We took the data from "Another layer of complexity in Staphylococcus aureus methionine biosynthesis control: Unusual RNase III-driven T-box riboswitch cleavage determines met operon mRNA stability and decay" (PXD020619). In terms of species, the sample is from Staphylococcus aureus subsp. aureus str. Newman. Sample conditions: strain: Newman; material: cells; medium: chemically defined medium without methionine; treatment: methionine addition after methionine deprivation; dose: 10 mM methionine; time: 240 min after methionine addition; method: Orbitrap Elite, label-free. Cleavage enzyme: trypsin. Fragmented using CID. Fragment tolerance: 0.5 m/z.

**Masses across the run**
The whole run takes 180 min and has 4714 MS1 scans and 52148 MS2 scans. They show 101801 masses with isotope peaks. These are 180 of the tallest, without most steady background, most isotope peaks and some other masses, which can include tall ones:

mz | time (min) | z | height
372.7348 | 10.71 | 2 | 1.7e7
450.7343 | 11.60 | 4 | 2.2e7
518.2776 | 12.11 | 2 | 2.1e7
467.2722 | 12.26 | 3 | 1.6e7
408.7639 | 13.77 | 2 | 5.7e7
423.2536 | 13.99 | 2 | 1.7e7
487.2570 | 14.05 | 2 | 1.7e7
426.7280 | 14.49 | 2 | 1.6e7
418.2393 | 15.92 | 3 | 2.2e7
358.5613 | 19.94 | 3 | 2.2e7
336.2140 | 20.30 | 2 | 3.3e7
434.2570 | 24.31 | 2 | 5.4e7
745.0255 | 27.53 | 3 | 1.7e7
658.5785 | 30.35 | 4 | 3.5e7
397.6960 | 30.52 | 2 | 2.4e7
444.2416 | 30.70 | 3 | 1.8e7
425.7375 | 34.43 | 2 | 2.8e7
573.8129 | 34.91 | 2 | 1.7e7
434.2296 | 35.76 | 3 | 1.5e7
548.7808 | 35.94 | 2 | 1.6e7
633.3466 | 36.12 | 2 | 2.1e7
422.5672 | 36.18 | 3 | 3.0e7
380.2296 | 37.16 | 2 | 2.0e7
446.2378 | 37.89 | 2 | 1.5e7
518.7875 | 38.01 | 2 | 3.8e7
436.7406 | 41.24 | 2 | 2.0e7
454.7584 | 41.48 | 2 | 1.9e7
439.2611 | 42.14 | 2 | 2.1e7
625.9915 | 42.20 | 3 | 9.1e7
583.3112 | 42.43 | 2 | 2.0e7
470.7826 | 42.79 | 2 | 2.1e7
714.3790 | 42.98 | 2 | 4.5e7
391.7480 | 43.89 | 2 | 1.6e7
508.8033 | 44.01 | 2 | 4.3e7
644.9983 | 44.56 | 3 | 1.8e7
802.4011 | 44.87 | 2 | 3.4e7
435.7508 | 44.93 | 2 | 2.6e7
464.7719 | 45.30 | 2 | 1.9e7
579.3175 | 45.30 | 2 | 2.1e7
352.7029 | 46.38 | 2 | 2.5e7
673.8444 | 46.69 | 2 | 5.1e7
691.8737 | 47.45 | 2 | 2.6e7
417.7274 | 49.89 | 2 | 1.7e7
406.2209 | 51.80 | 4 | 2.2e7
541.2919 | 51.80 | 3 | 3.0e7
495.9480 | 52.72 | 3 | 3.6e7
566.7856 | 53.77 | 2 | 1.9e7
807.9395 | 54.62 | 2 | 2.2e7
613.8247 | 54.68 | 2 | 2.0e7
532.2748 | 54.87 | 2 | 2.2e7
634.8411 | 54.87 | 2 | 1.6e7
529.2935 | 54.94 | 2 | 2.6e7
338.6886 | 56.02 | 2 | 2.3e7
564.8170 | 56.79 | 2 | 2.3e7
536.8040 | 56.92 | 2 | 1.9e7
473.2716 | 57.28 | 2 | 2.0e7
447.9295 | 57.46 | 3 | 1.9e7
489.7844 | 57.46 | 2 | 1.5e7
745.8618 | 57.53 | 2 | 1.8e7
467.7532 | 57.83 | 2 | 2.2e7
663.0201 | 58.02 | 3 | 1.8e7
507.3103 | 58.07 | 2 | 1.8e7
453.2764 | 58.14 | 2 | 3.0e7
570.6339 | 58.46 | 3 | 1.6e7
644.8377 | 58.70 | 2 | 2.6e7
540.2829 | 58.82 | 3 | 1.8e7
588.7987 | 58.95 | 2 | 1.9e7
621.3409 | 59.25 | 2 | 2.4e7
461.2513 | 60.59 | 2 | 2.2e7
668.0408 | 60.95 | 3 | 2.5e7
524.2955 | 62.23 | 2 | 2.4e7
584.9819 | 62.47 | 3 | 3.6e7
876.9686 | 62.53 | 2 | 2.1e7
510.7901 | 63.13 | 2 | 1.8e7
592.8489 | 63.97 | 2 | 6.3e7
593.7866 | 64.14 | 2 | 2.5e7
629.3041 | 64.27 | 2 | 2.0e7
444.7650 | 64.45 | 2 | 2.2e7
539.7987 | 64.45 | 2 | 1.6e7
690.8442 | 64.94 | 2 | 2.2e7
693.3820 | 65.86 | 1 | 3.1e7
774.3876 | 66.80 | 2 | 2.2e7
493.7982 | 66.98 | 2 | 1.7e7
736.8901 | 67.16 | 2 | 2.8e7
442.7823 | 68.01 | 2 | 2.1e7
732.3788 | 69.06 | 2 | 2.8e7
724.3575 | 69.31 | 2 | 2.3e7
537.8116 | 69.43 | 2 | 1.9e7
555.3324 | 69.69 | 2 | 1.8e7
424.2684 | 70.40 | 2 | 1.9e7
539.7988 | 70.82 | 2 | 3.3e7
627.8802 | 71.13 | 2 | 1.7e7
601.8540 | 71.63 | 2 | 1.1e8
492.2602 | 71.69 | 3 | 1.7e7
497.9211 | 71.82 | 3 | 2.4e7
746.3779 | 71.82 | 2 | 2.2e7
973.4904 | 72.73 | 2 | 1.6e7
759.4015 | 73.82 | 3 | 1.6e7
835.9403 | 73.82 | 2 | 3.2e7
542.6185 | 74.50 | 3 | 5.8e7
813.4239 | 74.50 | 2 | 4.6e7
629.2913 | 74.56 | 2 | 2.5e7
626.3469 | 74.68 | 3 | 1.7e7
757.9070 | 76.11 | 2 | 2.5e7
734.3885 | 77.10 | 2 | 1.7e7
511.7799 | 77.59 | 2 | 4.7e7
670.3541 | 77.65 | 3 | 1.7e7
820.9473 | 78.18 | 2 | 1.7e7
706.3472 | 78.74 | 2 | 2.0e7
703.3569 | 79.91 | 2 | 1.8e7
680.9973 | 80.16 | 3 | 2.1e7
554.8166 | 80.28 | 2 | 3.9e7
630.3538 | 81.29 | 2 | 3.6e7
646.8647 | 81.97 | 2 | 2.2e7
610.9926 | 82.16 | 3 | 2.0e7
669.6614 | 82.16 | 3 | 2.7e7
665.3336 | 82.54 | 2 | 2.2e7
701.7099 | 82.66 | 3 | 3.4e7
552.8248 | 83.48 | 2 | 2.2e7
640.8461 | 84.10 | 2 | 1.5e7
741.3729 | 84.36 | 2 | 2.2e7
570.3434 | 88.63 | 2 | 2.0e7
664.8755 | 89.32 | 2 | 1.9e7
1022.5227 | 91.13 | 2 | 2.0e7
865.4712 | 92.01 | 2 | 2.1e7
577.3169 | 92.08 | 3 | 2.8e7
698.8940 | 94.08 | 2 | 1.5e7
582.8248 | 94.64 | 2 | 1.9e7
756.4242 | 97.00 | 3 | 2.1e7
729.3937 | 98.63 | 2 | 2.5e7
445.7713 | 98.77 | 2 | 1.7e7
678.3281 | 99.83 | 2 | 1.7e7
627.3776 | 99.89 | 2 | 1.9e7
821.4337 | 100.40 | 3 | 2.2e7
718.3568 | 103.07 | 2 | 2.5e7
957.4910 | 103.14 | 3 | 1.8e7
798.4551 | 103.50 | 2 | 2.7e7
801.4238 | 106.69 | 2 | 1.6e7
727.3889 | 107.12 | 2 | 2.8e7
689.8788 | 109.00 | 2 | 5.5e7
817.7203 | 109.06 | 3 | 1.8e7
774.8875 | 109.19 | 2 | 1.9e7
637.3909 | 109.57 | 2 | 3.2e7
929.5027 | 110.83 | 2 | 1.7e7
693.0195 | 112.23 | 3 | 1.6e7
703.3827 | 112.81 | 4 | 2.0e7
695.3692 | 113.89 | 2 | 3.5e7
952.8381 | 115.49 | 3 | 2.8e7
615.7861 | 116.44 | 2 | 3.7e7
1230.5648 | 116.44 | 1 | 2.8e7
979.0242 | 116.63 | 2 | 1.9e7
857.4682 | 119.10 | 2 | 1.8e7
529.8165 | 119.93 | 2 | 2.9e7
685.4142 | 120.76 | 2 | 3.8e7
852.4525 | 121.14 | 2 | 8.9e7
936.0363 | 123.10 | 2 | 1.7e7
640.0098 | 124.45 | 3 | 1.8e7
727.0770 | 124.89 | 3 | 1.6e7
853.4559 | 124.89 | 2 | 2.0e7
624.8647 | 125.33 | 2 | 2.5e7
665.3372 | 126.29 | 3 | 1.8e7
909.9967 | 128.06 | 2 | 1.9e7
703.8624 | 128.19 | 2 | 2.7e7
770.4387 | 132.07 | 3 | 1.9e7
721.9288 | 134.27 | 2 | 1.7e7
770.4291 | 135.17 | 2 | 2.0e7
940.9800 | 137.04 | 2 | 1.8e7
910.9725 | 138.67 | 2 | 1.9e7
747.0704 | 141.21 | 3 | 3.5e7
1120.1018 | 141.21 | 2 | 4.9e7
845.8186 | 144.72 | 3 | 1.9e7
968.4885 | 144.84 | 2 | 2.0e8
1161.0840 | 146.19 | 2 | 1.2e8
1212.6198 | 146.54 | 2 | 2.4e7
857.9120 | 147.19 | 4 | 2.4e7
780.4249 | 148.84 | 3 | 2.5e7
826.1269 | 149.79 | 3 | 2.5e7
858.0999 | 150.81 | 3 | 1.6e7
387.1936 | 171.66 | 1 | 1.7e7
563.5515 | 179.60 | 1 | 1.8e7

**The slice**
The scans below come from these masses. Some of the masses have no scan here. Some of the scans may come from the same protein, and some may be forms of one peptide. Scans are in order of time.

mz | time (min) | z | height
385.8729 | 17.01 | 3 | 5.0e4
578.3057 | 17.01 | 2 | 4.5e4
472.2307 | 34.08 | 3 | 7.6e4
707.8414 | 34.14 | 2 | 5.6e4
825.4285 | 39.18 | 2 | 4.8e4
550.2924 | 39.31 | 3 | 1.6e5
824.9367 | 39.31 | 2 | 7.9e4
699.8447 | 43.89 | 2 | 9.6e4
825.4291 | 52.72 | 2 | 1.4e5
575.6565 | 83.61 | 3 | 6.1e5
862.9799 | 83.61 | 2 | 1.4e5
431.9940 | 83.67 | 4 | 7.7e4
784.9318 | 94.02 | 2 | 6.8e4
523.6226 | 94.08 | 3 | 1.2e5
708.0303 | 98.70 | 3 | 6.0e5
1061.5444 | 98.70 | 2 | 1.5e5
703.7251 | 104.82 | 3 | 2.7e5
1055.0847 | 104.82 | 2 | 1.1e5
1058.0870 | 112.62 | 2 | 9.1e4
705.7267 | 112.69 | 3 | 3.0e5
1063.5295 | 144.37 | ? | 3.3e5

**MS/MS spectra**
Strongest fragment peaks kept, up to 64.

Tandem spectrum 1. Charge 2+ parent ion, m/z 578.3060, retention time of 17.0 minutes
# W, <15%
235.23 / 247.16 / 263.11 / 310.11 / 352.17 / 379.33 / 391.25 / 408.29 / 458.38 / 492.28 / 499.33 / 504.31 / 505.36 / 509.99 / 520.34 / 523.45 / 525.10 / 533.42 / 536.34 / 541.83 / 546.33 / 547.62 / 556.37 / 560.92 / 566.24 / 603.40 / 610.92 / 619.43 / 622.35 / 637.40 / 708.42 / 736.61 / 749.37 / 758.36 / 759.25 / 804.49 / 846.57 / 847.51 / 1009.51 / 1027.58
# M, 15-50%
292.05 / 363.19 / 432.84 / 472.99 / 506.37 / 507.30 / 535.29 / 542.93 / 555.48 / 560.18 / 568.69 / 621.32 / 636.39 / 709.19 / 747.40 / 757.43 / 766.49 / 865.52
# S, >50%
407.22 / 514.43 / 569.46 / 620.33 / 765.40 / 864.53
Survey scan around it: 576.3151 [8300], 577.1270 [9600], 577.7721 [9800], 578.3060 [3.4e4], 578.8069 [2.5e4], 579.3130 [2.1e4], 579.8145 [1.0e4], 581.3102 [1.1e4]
Shortlist:
- AGYVETKPYK (confident)
Source protein: Manganese transport regulator (feoA, A0A0H3K6K5)
Identified fragments:
b3 292.05
y2 310.11
a4 363.19
b4 391.25
y3 407.22
y3 13C 408.29
y7++ 432.84
a5 492.28
y8++ 514.43
b5 520.34
y4 535.29
y4 13C 536.34
y9++ 542.93
prec-H2O++ 569.46
y5-NH3 619.43
y5 636.39
y5 13C 637.40
y6-H2O 747.40
b7 749.37
y6 765.40
y6 13C 766.49
y7 864.53
y7 13C 865.52
b9 1009.51
y8 1027.58

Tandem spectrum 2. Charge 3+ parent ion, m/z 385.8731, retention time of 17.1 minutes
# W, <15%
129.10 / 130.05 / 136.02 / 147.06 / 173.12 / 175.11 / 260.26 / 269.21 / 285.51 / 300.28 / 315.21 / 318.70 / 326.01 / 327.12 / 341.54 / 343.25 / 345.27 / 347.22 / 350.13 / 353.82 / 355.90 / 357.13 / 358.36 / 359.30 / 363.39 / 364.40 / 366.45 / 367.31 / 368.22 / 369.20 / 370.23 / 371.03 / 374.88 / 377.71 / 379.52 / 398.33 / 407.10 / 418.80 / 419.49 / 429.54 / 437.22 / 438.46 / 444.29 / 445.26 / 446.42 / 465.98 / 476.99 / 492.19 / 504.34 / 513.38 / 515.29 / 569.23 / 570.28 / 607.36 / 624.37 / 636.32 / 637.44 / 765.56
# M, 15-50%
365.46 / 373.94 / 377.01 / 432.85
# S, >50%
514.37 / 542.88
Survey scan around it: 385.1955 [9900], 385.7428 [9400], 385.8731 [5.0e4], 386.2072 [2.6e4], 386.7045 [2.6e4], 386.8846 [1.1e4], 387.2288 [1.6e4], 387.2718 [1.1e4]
Same neutral mass as scan 1, in a different charge state and at about the same time. The peaks in common include scan 1's y3, y5, y6, y7++, y8++ and y9++.
Shortlist:
- AGYVETKPYK (confident)
Source protein: Manganese transport regulator (feoA, A0A0H3K6K5)
Identified fragments:
immonium Y 136.02
y1 147.06
y5++ 318.70
y8+++ 343.25
y3 407.10
y7++ 432.85
y8++ 514.37
y9++ 542.88
y5 636.32
y5 13C 637.44
y6 765.56

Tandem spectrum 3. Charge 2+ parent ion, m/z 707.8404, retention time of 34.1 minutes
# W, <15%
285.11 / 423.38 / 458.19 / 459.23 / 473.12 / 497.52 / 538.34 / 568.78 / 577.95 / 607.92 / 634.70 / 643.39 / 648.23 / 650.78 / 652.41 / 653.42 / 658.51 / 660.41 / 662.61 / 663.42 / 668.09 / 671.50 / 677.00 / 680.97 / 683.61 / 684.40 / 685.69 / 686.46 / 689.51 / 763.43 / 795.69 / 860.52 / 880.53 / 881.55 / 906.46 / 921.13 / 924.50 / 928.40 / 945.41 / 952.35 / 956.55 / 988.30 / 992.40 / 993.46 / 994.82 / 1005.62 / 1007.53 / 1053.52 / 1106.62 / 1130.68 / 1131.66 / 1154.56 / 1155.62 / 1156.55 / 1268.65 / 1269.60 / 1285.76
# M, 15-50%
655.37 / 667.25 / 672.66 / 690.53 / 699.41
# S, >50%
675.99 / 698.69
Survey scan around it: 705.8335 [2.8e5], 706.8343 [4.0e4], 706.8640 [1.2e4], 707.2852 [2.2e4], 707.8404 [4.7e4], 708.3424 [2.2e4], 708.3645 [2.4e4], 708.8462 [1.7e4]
Shortlist:
- M(+15.99)LTEEKEDYLK (confident)
Source protein: Manganese transport regulator (feoA, A0A0H3K6K5)
Identified fragments:
y3 423.38
y4 538.34
y9++ 577.95
y5 667.25
y5 13C 668.09
prec-H2O++ 698.69
b7-NH3 860.52
y7-H2O 906.46
y7 924.50
b8 992.40
b8 13C 993.46
y8 1053.52
y9 1154.56
y9 13C 1155.62
b10 1268.65
b10 13C 1269.60

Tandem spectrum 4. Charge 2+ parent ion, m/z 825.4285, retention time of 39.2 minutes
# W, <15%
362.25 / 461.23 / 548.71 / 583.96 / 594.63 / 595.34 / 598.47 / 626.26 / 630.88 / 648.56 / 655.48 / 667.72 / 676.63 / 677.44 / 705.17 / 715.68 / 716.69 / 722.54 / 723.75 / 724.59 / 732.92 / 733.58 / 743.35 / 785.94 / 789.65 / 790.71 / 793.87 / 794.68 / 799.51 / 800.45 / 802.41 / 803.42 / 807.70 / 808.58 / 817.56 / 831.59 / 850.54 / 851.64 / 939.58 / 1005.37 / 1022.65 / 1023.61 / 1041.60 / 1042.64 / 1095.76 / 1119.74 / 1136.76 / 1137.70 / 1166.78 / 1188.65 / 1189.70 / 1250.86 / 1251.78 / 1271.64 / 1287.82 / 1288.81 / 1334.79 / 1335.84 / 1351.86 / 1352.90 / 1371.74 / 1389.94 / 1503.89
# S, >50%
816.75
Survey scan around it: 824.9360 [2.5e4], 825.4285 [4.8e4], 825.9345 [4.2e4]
Shortlist:
- AILTNN(+0.98)GDKNFVTNK (likely)
- AILTN(+0.98)NGDKNFVTNK (unlikely)
- AILTNNGDKN(+0.98)FVTNK (unlikely)
Source protein: Manganese transport regulator (feoA, A0A0H3K6K5)
Identified fragments under the best match:
y3 362.25
y6 722.54
y13-H2O++ 724.59
y13++ 733.58
prec-H2O++ 816.75
y7 850.54
y7 13C 851.64
y9 1022.65

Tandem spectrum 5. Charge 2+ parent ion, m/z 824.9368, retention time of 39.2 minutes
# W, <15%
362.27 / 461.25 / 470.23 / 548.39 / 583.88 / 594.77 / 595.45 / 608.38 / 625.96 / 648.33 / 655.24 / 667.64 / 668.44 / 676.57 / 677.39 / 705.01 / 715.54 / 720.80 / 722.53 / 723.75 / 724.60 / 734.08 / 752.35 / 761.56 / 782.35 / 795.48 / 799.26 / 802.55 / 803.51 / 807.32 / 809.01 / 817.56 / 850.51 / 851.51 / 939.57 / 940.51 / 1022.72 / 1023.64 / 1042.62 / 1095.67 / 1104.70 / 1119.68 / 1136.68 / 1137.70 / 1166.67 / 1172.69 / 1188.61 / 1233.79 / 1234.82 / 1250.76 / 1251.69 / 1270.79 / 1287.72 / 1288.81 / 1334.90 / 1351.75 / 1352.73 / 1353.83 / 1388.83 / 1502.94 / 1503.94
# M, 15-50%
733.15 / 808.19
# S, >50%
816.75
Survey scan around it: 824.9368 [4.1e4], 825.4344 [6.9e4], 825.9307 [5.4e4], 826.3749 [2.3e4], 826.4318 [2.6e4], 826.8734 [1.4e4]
Shortlist:
- AILTNNGDKNFVTNK (confident)
Source protein: Manganese transport regulator (feoA, A0A0H3K6K5)
Identified fragments:
y3 362.27
y5 608.38
y11++ 625.96
y12++ 676.57
y6 722.53
y13++ 733.15
y7 850.51
y7 13C 851.51
y9 1022.72
y10 1136.68
y10 13C 1137.70
b11 1188.61
y11 1250.76
y11 13C 1251.69
b12 1287.72
b12 13C 1288.81
y12 1351.75
y12 13C 1352.73
b13 1388.83

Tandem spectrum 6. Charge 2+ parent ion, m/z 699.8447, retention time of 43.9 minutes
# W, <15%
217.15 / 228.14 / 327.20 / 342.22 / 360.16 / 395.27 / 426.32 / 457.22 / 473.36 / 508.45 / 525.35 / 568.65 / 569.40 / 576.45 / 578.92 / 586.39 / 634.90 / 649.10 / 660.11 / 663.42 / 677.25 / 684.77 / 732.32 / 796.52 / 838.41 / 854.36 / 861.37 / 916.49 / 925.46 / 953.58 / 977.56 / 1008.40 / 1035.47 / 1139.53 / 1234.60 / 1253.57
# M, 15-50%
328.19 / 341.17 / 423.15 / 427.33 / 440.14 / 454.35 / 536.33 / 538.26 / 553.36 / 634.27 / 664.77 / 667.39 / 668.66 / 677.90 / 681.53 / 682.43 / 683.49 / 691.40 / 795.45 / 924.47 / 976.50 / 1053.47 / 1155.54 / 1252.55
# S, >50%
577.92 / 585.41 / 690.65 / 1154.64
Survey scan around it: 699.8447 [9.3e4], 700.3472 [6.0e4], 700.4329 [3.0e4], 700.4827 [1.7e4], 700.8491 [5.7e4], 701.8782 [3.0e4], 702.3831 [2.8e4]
Against scan 3, the neutral mass is about 15.99 Da lighter. Recurring here: scan 3's y3, y4, y5, y7, y8, y9 and y9++. Moved by the same mass: that scan's b8 to 976.50, b10 to 1252.55.
Shortlist:
- MLTEEKEDYLK (confident)
Source protein: Manganese transport regulator (feoA, A0A0H3K6K5)
Identified fragments:
a2 217.15
b2-NH3 228.14
b3-H2O 328.19
y3 423.15
b4-H2O 457.22
y4 538.26
a5 576.45
y9++ 577.92
y10++ 634.27
y5 667.39
prec-H2O++ 690.65
b6 732.32
y6 795.45
y6 13C 796.52
b7 861.37
y7 924.47
y7 13C 925.46
b8 976.50
b8 13C 977.56
y8-H2O 1035.47
y8 1053.47
b9 1139.53
y9 1154.64
y9 13C 1155.54
b10-H2O 1234.60
b10 1252.55
b10 13C 1253.57

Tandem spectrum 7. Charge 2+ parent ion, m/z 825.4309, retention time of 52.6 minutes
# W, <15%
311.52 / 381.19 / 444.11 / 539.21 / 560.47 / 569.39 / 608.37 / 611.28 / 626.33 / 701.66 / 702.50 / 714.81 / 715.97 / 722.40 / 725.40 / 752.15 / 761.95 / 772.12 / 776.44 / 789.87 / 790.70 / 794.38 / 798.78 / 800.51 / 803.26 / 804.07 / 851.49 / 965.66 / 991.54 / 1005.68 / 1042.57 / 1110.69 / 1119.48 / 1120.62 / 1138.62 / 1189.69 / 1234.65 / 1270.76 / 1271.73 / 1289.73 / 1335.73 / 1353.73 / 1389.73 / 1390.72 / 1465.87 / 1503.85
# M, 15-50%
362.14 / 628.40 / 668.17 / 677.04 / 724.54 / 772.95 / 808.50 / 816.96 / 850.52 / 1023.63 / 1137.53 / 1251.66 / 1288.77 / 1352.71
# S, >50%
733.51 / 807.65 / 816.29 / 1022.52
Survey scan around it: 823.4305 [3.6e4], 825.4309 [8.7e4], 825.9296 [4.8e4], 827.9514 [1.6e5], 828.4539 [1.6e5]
Relative to scan 5, the neutral mass is about 0.99 Da heavier. The peaks in common include that scan's y3, y5, y6, y7, y9, y11++, y12++ and y13++.
Shortlist:
- AILTNN(+0.98)GDKNFVTNK (confident)
Source protein: Manganese transport regulator (feoA, A0A0H3K6K5)
Identified fragments:
y3 362.14
b4-H2O 381.19
y10-H2O++ 560.47
y10++ 569.39
y5 608.37
b6-NH3 611.28
y11++ 626.33
b6 628.40
y12++ 677.04
y6 722.40
y13-H2O++ 724.54
y13++ 733.51
y14++ 789.87
b8 800.51
prec-H2O++ 816.29
y7 850.52
y7 13C 851.49
y8 965.66
y9-NH3 1005.68
y9 1022.52
y9 13C 1023.63
b10 1042.57
y10-H2O 1119.48
y10-NH3 1120.62
y10 1137.53
y10 13C 1138.62
b11 1189.69
y11-NH3 1234.65
y11 1251.66
b12-H2O 1270.76
b12 1288.77
b12 13C 1289.73
y12-NH3 1335.73
y12 1352.71
y12 13C 1353.73
b13 1389.73
b13 13C 1390.72
y13 1465.87
b14 1503.85

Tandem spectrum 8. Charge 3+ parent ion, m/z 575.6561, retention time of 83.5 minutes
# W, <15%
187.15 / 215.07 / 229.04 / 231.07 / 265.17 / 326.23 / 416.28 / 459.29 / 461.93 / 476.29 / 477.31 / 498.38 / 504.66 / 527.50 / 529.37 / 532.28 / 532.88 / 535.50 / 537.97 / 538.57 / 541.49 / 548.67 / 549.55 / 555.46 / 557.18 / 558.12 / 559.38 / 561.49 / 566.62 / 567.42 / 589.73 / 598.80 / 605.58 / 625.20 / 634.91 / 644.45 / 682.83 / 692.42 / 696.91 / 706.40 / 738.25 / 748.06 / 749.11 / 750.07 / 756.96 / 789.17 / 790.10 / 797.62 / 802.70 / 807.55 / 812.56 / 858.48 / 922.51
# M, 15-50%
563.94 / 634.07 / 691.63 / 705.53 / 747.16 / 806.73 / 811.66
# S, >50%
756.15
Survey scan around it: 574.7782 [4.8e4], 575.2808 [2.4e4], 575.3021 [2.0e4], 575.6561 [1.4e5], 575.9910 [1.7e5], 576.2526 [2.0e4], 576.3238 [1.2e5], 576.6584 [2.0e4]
Shortlist:
- LTEDGLTHTLDIIKR (confident)
Source protein: Manganese transport regulator (feoA, A0A0H3K6K5)
Identified fragments:
a2 187.15
b2 215.07
y8++ 498.38
y4 529.37
b10++ 541.49
b11++ 598.80
y11++ 634.07
y5 644.45
y12++ 691.63
y13-H2O++ 747.16
y13++ 756.15
y14++ 806.73

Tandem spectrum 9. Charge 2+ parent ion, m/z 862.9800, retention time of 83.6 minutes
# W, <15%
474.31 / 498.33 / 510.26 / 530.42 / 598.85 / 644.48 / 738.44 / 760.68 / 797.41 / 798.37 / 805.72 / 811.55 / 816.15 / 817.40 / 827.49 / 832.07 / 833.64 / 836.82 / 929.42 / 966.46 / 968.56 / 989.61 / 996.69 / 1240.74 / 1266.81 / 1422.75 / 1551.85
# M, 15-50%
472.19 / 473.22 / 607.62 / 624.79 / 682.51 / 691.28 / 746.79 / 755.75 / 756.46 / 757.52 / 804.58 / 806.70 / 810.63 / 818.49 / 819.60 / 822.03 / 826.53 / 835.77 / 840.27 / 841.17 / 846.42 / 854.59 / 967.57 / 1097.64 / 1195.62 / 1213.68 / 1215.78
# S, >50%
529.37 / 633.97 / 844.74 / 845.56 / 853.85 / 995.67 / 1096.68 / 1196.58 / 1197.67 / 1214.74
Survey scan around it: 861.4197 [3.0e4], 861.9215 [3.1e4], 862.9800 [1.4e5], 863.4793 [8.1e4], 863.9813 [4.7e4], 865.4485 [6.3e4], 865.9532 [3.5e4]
The same neutral mass as scan 8, in a different charge state and at about the same time. Recurring here: that scan's b11++, y4, y5, y11++, y13++ and y14++.
Shortlist:
- LTEDGLTHTLDIIKR (confident)
Source protein: Manganese transport regulator (feoA, A0A0H3K6K5)
Identified fragments:
b5-H2O or y8++ 498.33
y4 529.37
y4 13C 530.42
b11++ 598.85
y11++ 633.97
y5 644.48
y13++ 755.75
y6 757.52
y14++ 806.70
prec-H2O++ 853.85
y8 995.67
y8 13C 996.69
y9 1096.68
y9 13C 1097.64
b11 1196.58
b11 13C 1197.67
y11 1266.81
b13 1422.75

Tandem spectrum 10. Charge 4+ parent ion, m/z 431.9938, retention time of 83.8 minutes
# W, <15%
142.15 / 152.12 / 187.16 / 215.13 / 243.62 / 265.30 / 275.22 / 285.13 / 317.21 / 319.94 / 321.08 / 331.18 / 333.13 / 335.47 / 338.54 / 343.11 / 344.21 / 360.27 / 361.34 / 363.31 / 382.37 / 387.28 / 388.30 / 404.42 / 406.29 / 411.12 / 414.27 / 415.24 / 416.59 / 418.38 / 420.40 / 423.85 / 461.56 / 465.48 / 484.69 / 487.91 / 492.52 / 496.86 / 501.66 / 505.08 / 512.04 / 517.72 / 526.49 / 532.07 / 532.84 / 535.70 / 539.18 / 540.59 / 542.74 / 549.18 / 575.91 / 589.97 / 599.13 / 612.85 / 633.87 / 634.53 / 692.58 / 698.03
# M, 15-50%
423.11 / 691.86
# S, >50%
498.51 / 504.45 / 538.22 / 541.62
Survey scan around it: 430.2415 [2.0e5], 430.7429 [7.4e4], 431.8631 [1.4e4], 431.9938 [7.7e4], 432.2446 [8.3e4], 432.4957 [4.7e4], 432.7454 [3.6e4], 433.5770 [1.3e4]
Same neutral mass as scan 8, at another charge and at about the same time. The peaks in common include that scan's b2, b10++, y8++ and y12++.
Shortlist:
- LTEDGLTHTLDIIKR (confident)
Source protein: Manganese transport regulator (feoA, A0A0H3K6K5)
Identified fragments:
a2 187.16
b2 215.13
y4++ 265.30
b3 344.21
y11+++ 423.11
y12+++ 461.56
y8++ 498.51
y13+++ 504.45
y14+++ 538.22
b10++ 541.62
y12++ 691.86

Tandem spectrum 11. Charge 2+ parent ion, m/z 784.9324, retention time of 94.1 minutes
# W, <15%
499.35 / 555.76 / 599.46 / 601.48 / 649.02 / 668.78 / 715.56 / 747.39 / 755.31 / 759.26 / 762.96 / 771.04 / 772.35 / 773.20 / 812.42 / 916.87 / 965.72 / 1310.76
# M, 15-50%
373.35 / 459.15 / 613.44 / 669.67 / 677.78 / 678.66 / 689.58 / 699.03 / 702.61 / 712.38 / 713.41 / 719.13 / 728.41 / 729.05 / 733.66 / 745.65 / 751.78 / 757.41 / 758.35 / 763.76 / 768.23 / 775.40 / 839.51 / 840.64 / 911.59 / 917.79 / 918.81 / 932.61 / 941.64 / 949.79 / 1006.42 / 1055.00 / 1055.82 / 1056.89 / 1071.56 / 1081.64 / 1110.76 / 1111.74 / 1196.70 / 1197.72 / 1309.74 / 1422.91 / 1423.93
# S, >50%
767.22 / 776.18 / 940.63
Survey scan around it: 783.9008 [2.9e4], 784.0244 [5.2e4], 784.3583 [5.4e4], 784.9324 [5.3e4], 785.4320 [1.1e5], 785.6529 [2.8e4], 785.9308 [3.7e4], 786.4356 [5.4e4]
Against scan 9, this peptide measures about 156.10 Da lighter. Shared peaks include that scan's b11 and b13. Moved by the same mass: that scan's y4 to 373.35 (y3 here), y6 to 601.48 (y5 here), y8 to 839.51 (y7 here), y9 to 940.63 (y8 here), y11 to 1110.76 (y10 here).
Shortlist:
- LTEDGLTHTLDIIK (confident)
Source protein: Manganese transport regulator (feoA, A0A0H3K6K5)
Identified fragments:
y3 373.35
b4 459.15
y5 601.48
y11++ 613.44
y6 702.61
prec-H2O++ 776.18
y7 839.51
y7 13C 840.64
y8 940.63
y8 13C 941.64
b10 1081.64
y10 1110.76
y10 13C 1111.74
b11 1196.70
b11 13C 1197.72
b12 1309.74
b12 13C 1310.76
b13 1422.91
b13 13C 1423.93

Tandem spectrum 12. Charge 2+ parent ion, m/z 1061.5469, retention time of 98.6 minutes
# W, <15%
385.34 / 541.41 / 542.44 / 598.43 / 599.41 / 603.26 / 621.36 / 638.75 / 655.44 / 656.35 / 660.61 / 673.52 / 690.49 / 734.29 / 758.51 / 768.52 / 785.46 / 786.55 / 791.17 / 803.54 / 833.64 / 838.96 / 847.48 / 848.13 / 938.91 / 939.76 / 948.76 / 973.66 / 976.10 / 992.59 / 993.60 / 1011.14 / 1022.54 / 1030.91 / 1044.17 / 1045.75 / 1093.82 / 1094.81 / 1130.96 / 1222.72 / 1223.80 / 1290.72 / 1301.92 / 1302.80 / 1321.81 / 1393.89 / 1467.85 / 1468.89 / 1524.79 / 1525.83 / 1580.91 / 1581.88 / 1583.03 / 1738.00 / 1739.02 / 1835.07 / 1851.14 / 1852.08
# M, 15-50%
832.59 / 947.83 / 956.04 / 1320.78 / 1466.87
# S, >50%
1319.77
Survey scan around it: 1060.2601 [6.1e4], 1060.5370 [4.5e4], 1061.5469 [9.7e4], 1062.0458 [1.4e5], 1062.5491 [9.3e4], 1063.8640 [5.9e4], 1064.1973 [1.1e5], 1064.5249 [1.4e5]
Shortlist:
- LDSLLNFPETC(+57.02)PHGGVIPR (confident)
Source protein: Manganese transport regulator (feoA, A0A0H3K6K5)
Identified fragments:
y3 385.34
y5 541.41
b5 542.44
y6 598.43
y6 13C 599.41
b6 656.35
y12++ 660.61
b7-H2O 785.46
b7-NH3 786.55
y14++ 791.17
b7 803.54
y8 832.59
y8 13C 833.64
y15++ 847.48
y17++ 947.83
y9 992.59
y9 13C 993.60
y10 1093.82
y10 13C 1094.81
y11 1222.72
b11 1290.72
y12-NH3 1302.80
y12 1319.77
y12 13C 1320.78
y13 1466.87
y13 13C 1467.85
b13 1524.79
b13 13C 1525.83
y14 1580.91
b14 1581.88
b14 13C 1583.03
b16 1738.00
b16 13C 1739.02
b17 1851.14
b17 13C 1852.08

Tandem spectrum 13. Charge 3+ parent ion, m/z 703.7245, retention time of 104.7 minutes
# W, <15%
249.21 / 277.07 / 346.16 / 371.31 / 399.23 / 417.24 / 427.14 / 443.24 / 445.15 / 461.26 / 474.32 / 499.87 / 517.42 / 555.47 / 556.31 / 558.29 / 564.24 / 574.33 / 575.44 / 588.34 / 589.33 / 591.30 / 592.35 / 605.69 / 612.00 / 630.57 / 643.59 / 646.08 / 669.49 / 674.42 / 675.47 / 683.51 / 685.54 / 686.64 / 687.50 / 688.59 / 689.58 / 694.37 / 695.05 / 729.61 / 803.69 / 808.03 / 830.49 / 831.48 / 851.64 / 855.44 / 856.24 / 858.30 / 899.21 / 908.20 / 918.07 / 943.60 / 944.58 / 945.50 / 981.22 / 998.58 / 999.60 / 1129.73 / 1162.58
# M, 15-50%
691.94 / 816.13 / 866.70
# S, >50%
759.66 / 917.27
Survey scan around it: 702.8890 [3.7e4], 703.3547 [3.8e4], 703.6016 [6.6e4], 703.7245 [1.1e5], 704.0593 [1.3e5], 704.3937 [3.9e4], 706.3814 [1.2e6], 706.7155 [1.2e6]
Shortlist:
- YITTILNYEPGDIVTIKR (confident)
Source protein: Manganese transport regulator (feoA, A0A0H3K6K5)
Identified fragments:
a2 249.21
b2 277.07
y3-NH3 399.23
b4-H2O 461.26
y9++ 499.87
b5-H2O 574.33
b5-H2O 13C 575.44
b5 592.35
y11++ 646.08
y6 729.61
y13++ 759.66
y14++ 816.13
y15++ 866.70
y16++ 917.27
y9 998.58
y9 13C 999.60

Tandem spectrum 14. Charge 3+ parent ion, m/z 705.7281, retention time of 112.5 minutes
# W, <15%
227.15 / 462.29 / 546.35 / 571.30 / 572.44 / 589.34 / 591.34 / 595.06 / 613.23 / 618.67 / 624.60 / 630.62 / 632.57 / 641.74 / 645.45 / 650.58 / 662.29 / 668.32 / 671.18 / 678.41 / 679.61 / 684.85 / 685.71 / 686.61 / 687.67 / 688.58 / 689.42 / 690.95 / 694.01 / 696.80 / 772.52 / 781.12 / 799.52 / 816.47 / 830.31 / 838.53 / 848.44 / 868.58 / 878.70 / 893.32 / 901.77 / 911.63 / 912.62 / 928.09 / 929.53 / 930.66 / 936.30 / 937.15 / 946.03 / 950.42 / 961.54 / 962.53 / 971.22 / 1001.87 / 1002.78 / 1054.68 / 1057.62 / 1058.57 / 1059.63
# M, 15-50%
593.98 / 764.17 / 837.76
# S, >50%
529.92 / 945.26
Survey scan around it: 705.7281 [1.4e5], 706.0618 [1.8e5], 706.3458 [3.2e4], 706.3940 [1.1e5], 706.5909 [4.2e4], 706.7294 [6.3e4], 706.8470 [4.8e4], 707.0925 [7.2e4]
Shortlist:
- ILSQFLNIKPPSVSEMVGR (confident)
Source protein: Manganese transport regulator (feoA, A0A0H3K6K5)
Identified fragments:
y4 462.29
y10++ 529.92
b5-H2O 571.30
b5 589.34
y5 591.34
y11++ 593.98
y12++ 650.58
y6 678.41
y6 13C 679.61
y14++ 764.17
b7-NH3 799.52
b7 816.47
y15++ 837.76
y16++ 901.77
b8-H2O 911.63
b8 929.53
b8 13C 930.66
y17++ 945.26
y9 961.54
y9 13C 962.53
y18++ 1001.87
b9 1057.62
y10 1058.57
y10 13C 1059.63

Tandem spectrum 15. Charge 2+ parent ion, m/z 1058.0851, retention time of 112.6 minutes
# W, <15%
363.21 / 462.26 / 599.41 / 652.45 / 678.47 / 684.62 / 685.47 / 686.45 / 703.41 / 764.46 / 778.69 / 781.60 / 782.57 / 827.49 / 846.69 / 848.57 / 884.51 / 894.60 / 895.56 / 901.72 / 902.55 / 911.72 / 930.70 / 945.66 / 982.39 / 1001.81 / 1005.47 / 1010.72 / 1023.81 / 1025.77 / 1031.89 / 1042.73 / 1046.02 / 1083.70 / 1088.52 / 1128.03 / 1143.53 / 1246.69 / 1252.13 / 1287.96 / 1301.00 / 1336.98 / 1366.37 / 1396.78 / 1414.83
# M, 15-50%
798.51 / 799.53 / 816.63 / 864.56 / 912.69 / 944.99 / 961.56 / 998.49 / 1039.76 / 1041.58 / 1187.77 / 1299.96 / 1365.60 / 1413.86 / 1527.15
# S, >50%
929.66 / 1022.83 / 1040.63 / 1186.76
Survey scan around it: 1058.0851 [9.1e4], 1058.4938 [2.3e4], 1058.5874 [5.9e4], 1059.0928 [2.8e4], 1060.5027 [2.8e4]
The same neutral mass as scan 14, at another charge and at about the same time. The peaks in common include scan 14's b7, b8, y4, y6, y9 and y18++.
Shortlist:
- ILSQFLNIKPPSVSEMVGR (confident)
Source protein: Manganese transport regulator (feoA, A0A0H3K6K5)
Identified fragments:
y4 462.26
y6 678.47
b6-H2O 684.62
b6-NH3 685.47
b7-H2O 798.51
b7-NH3 799.53
b7 816.63
y8 864.56
y16++ or a8 901.72
b8-H2O 911.72
b8-NH3 912.69
b8 929.66
b8 13C 930.70
y9 961.56
y18++ 1001.81
b9-H2O 1039.76
y11 1186.76
y11 13C 1187.77
y12 1299.96
y12 13C 1301.00
y13-NH3 1396.78
y13 1413.86
y13 13C 1414.83

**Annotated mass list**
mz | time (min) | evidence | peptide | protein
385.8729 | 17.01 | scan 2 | AGYVETKPYK | feoA
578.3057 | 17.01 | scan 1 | AGYVETKPYK | feoA
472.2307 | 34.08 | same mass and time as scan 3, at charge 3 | M(+15.99)LTEEKEDYLK | feoA
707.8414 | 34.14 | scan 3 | M(+15.99)LTEEKEDYLK | feoA
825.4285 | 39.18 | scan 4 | AILTNN(+0.98)GDKNFVTNK (site uncertain) | feoA
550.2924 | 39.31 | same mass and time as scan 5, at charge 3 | AILTNNGDKNFVTNK | feoA
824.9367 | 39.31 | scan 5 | AILTNNGDKNFVTNK | feoA
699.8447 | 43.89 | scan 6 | MLTEEKEDYLK | feoA
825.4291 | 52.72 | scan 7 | AILTNN(+0.98)GDKNFVTNK | feoA
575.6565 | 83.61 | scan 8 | LTEDGLTHTLDIIKR | feoA
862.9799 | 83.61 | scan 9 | LTEDGLTHTLDIIKR | feoA
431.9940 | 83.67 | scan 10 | LTEDGLTHTLDIIKR | feoA
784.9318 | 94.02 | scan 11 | LTEDGLTHTLDIIK | feoA
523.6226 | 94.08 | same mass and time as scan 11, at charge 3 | LTEDGLTHTLDIIK | feoA
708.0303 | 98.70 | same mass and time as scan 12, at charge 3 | LDSLLNFPETC(+57.02)PHGGVIPR | feoA
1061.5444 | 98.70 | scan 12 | LDSLLNFPETC(+57.02)PHGGVIPR | feoA
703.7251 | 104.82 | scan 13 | YITTILNYEPGDIVTIKR | feoA
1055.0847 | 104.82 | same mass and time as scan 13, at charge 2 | YITTILNYEPGDIVTIKR | feoA
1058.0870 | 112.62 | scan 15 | ILSQFLNIKPPSVSEMVGR | feoA
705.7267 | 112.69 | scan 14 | ILSQFLNIKPPSVSEMVGR | feoA
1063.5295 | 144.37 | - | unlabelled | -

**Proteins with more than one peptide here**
- Scans 1, 2, 3, 4, 5, 6, 7, 8, 9, 10, 11, 12, 13, 14 and 15: 8 peptides of Manganese transport regulator (feoA, A0A0H3K6K5). These scans cover residues 1-45, 49-58, 62-76, 114-132 and 140-157 of its 214 residues.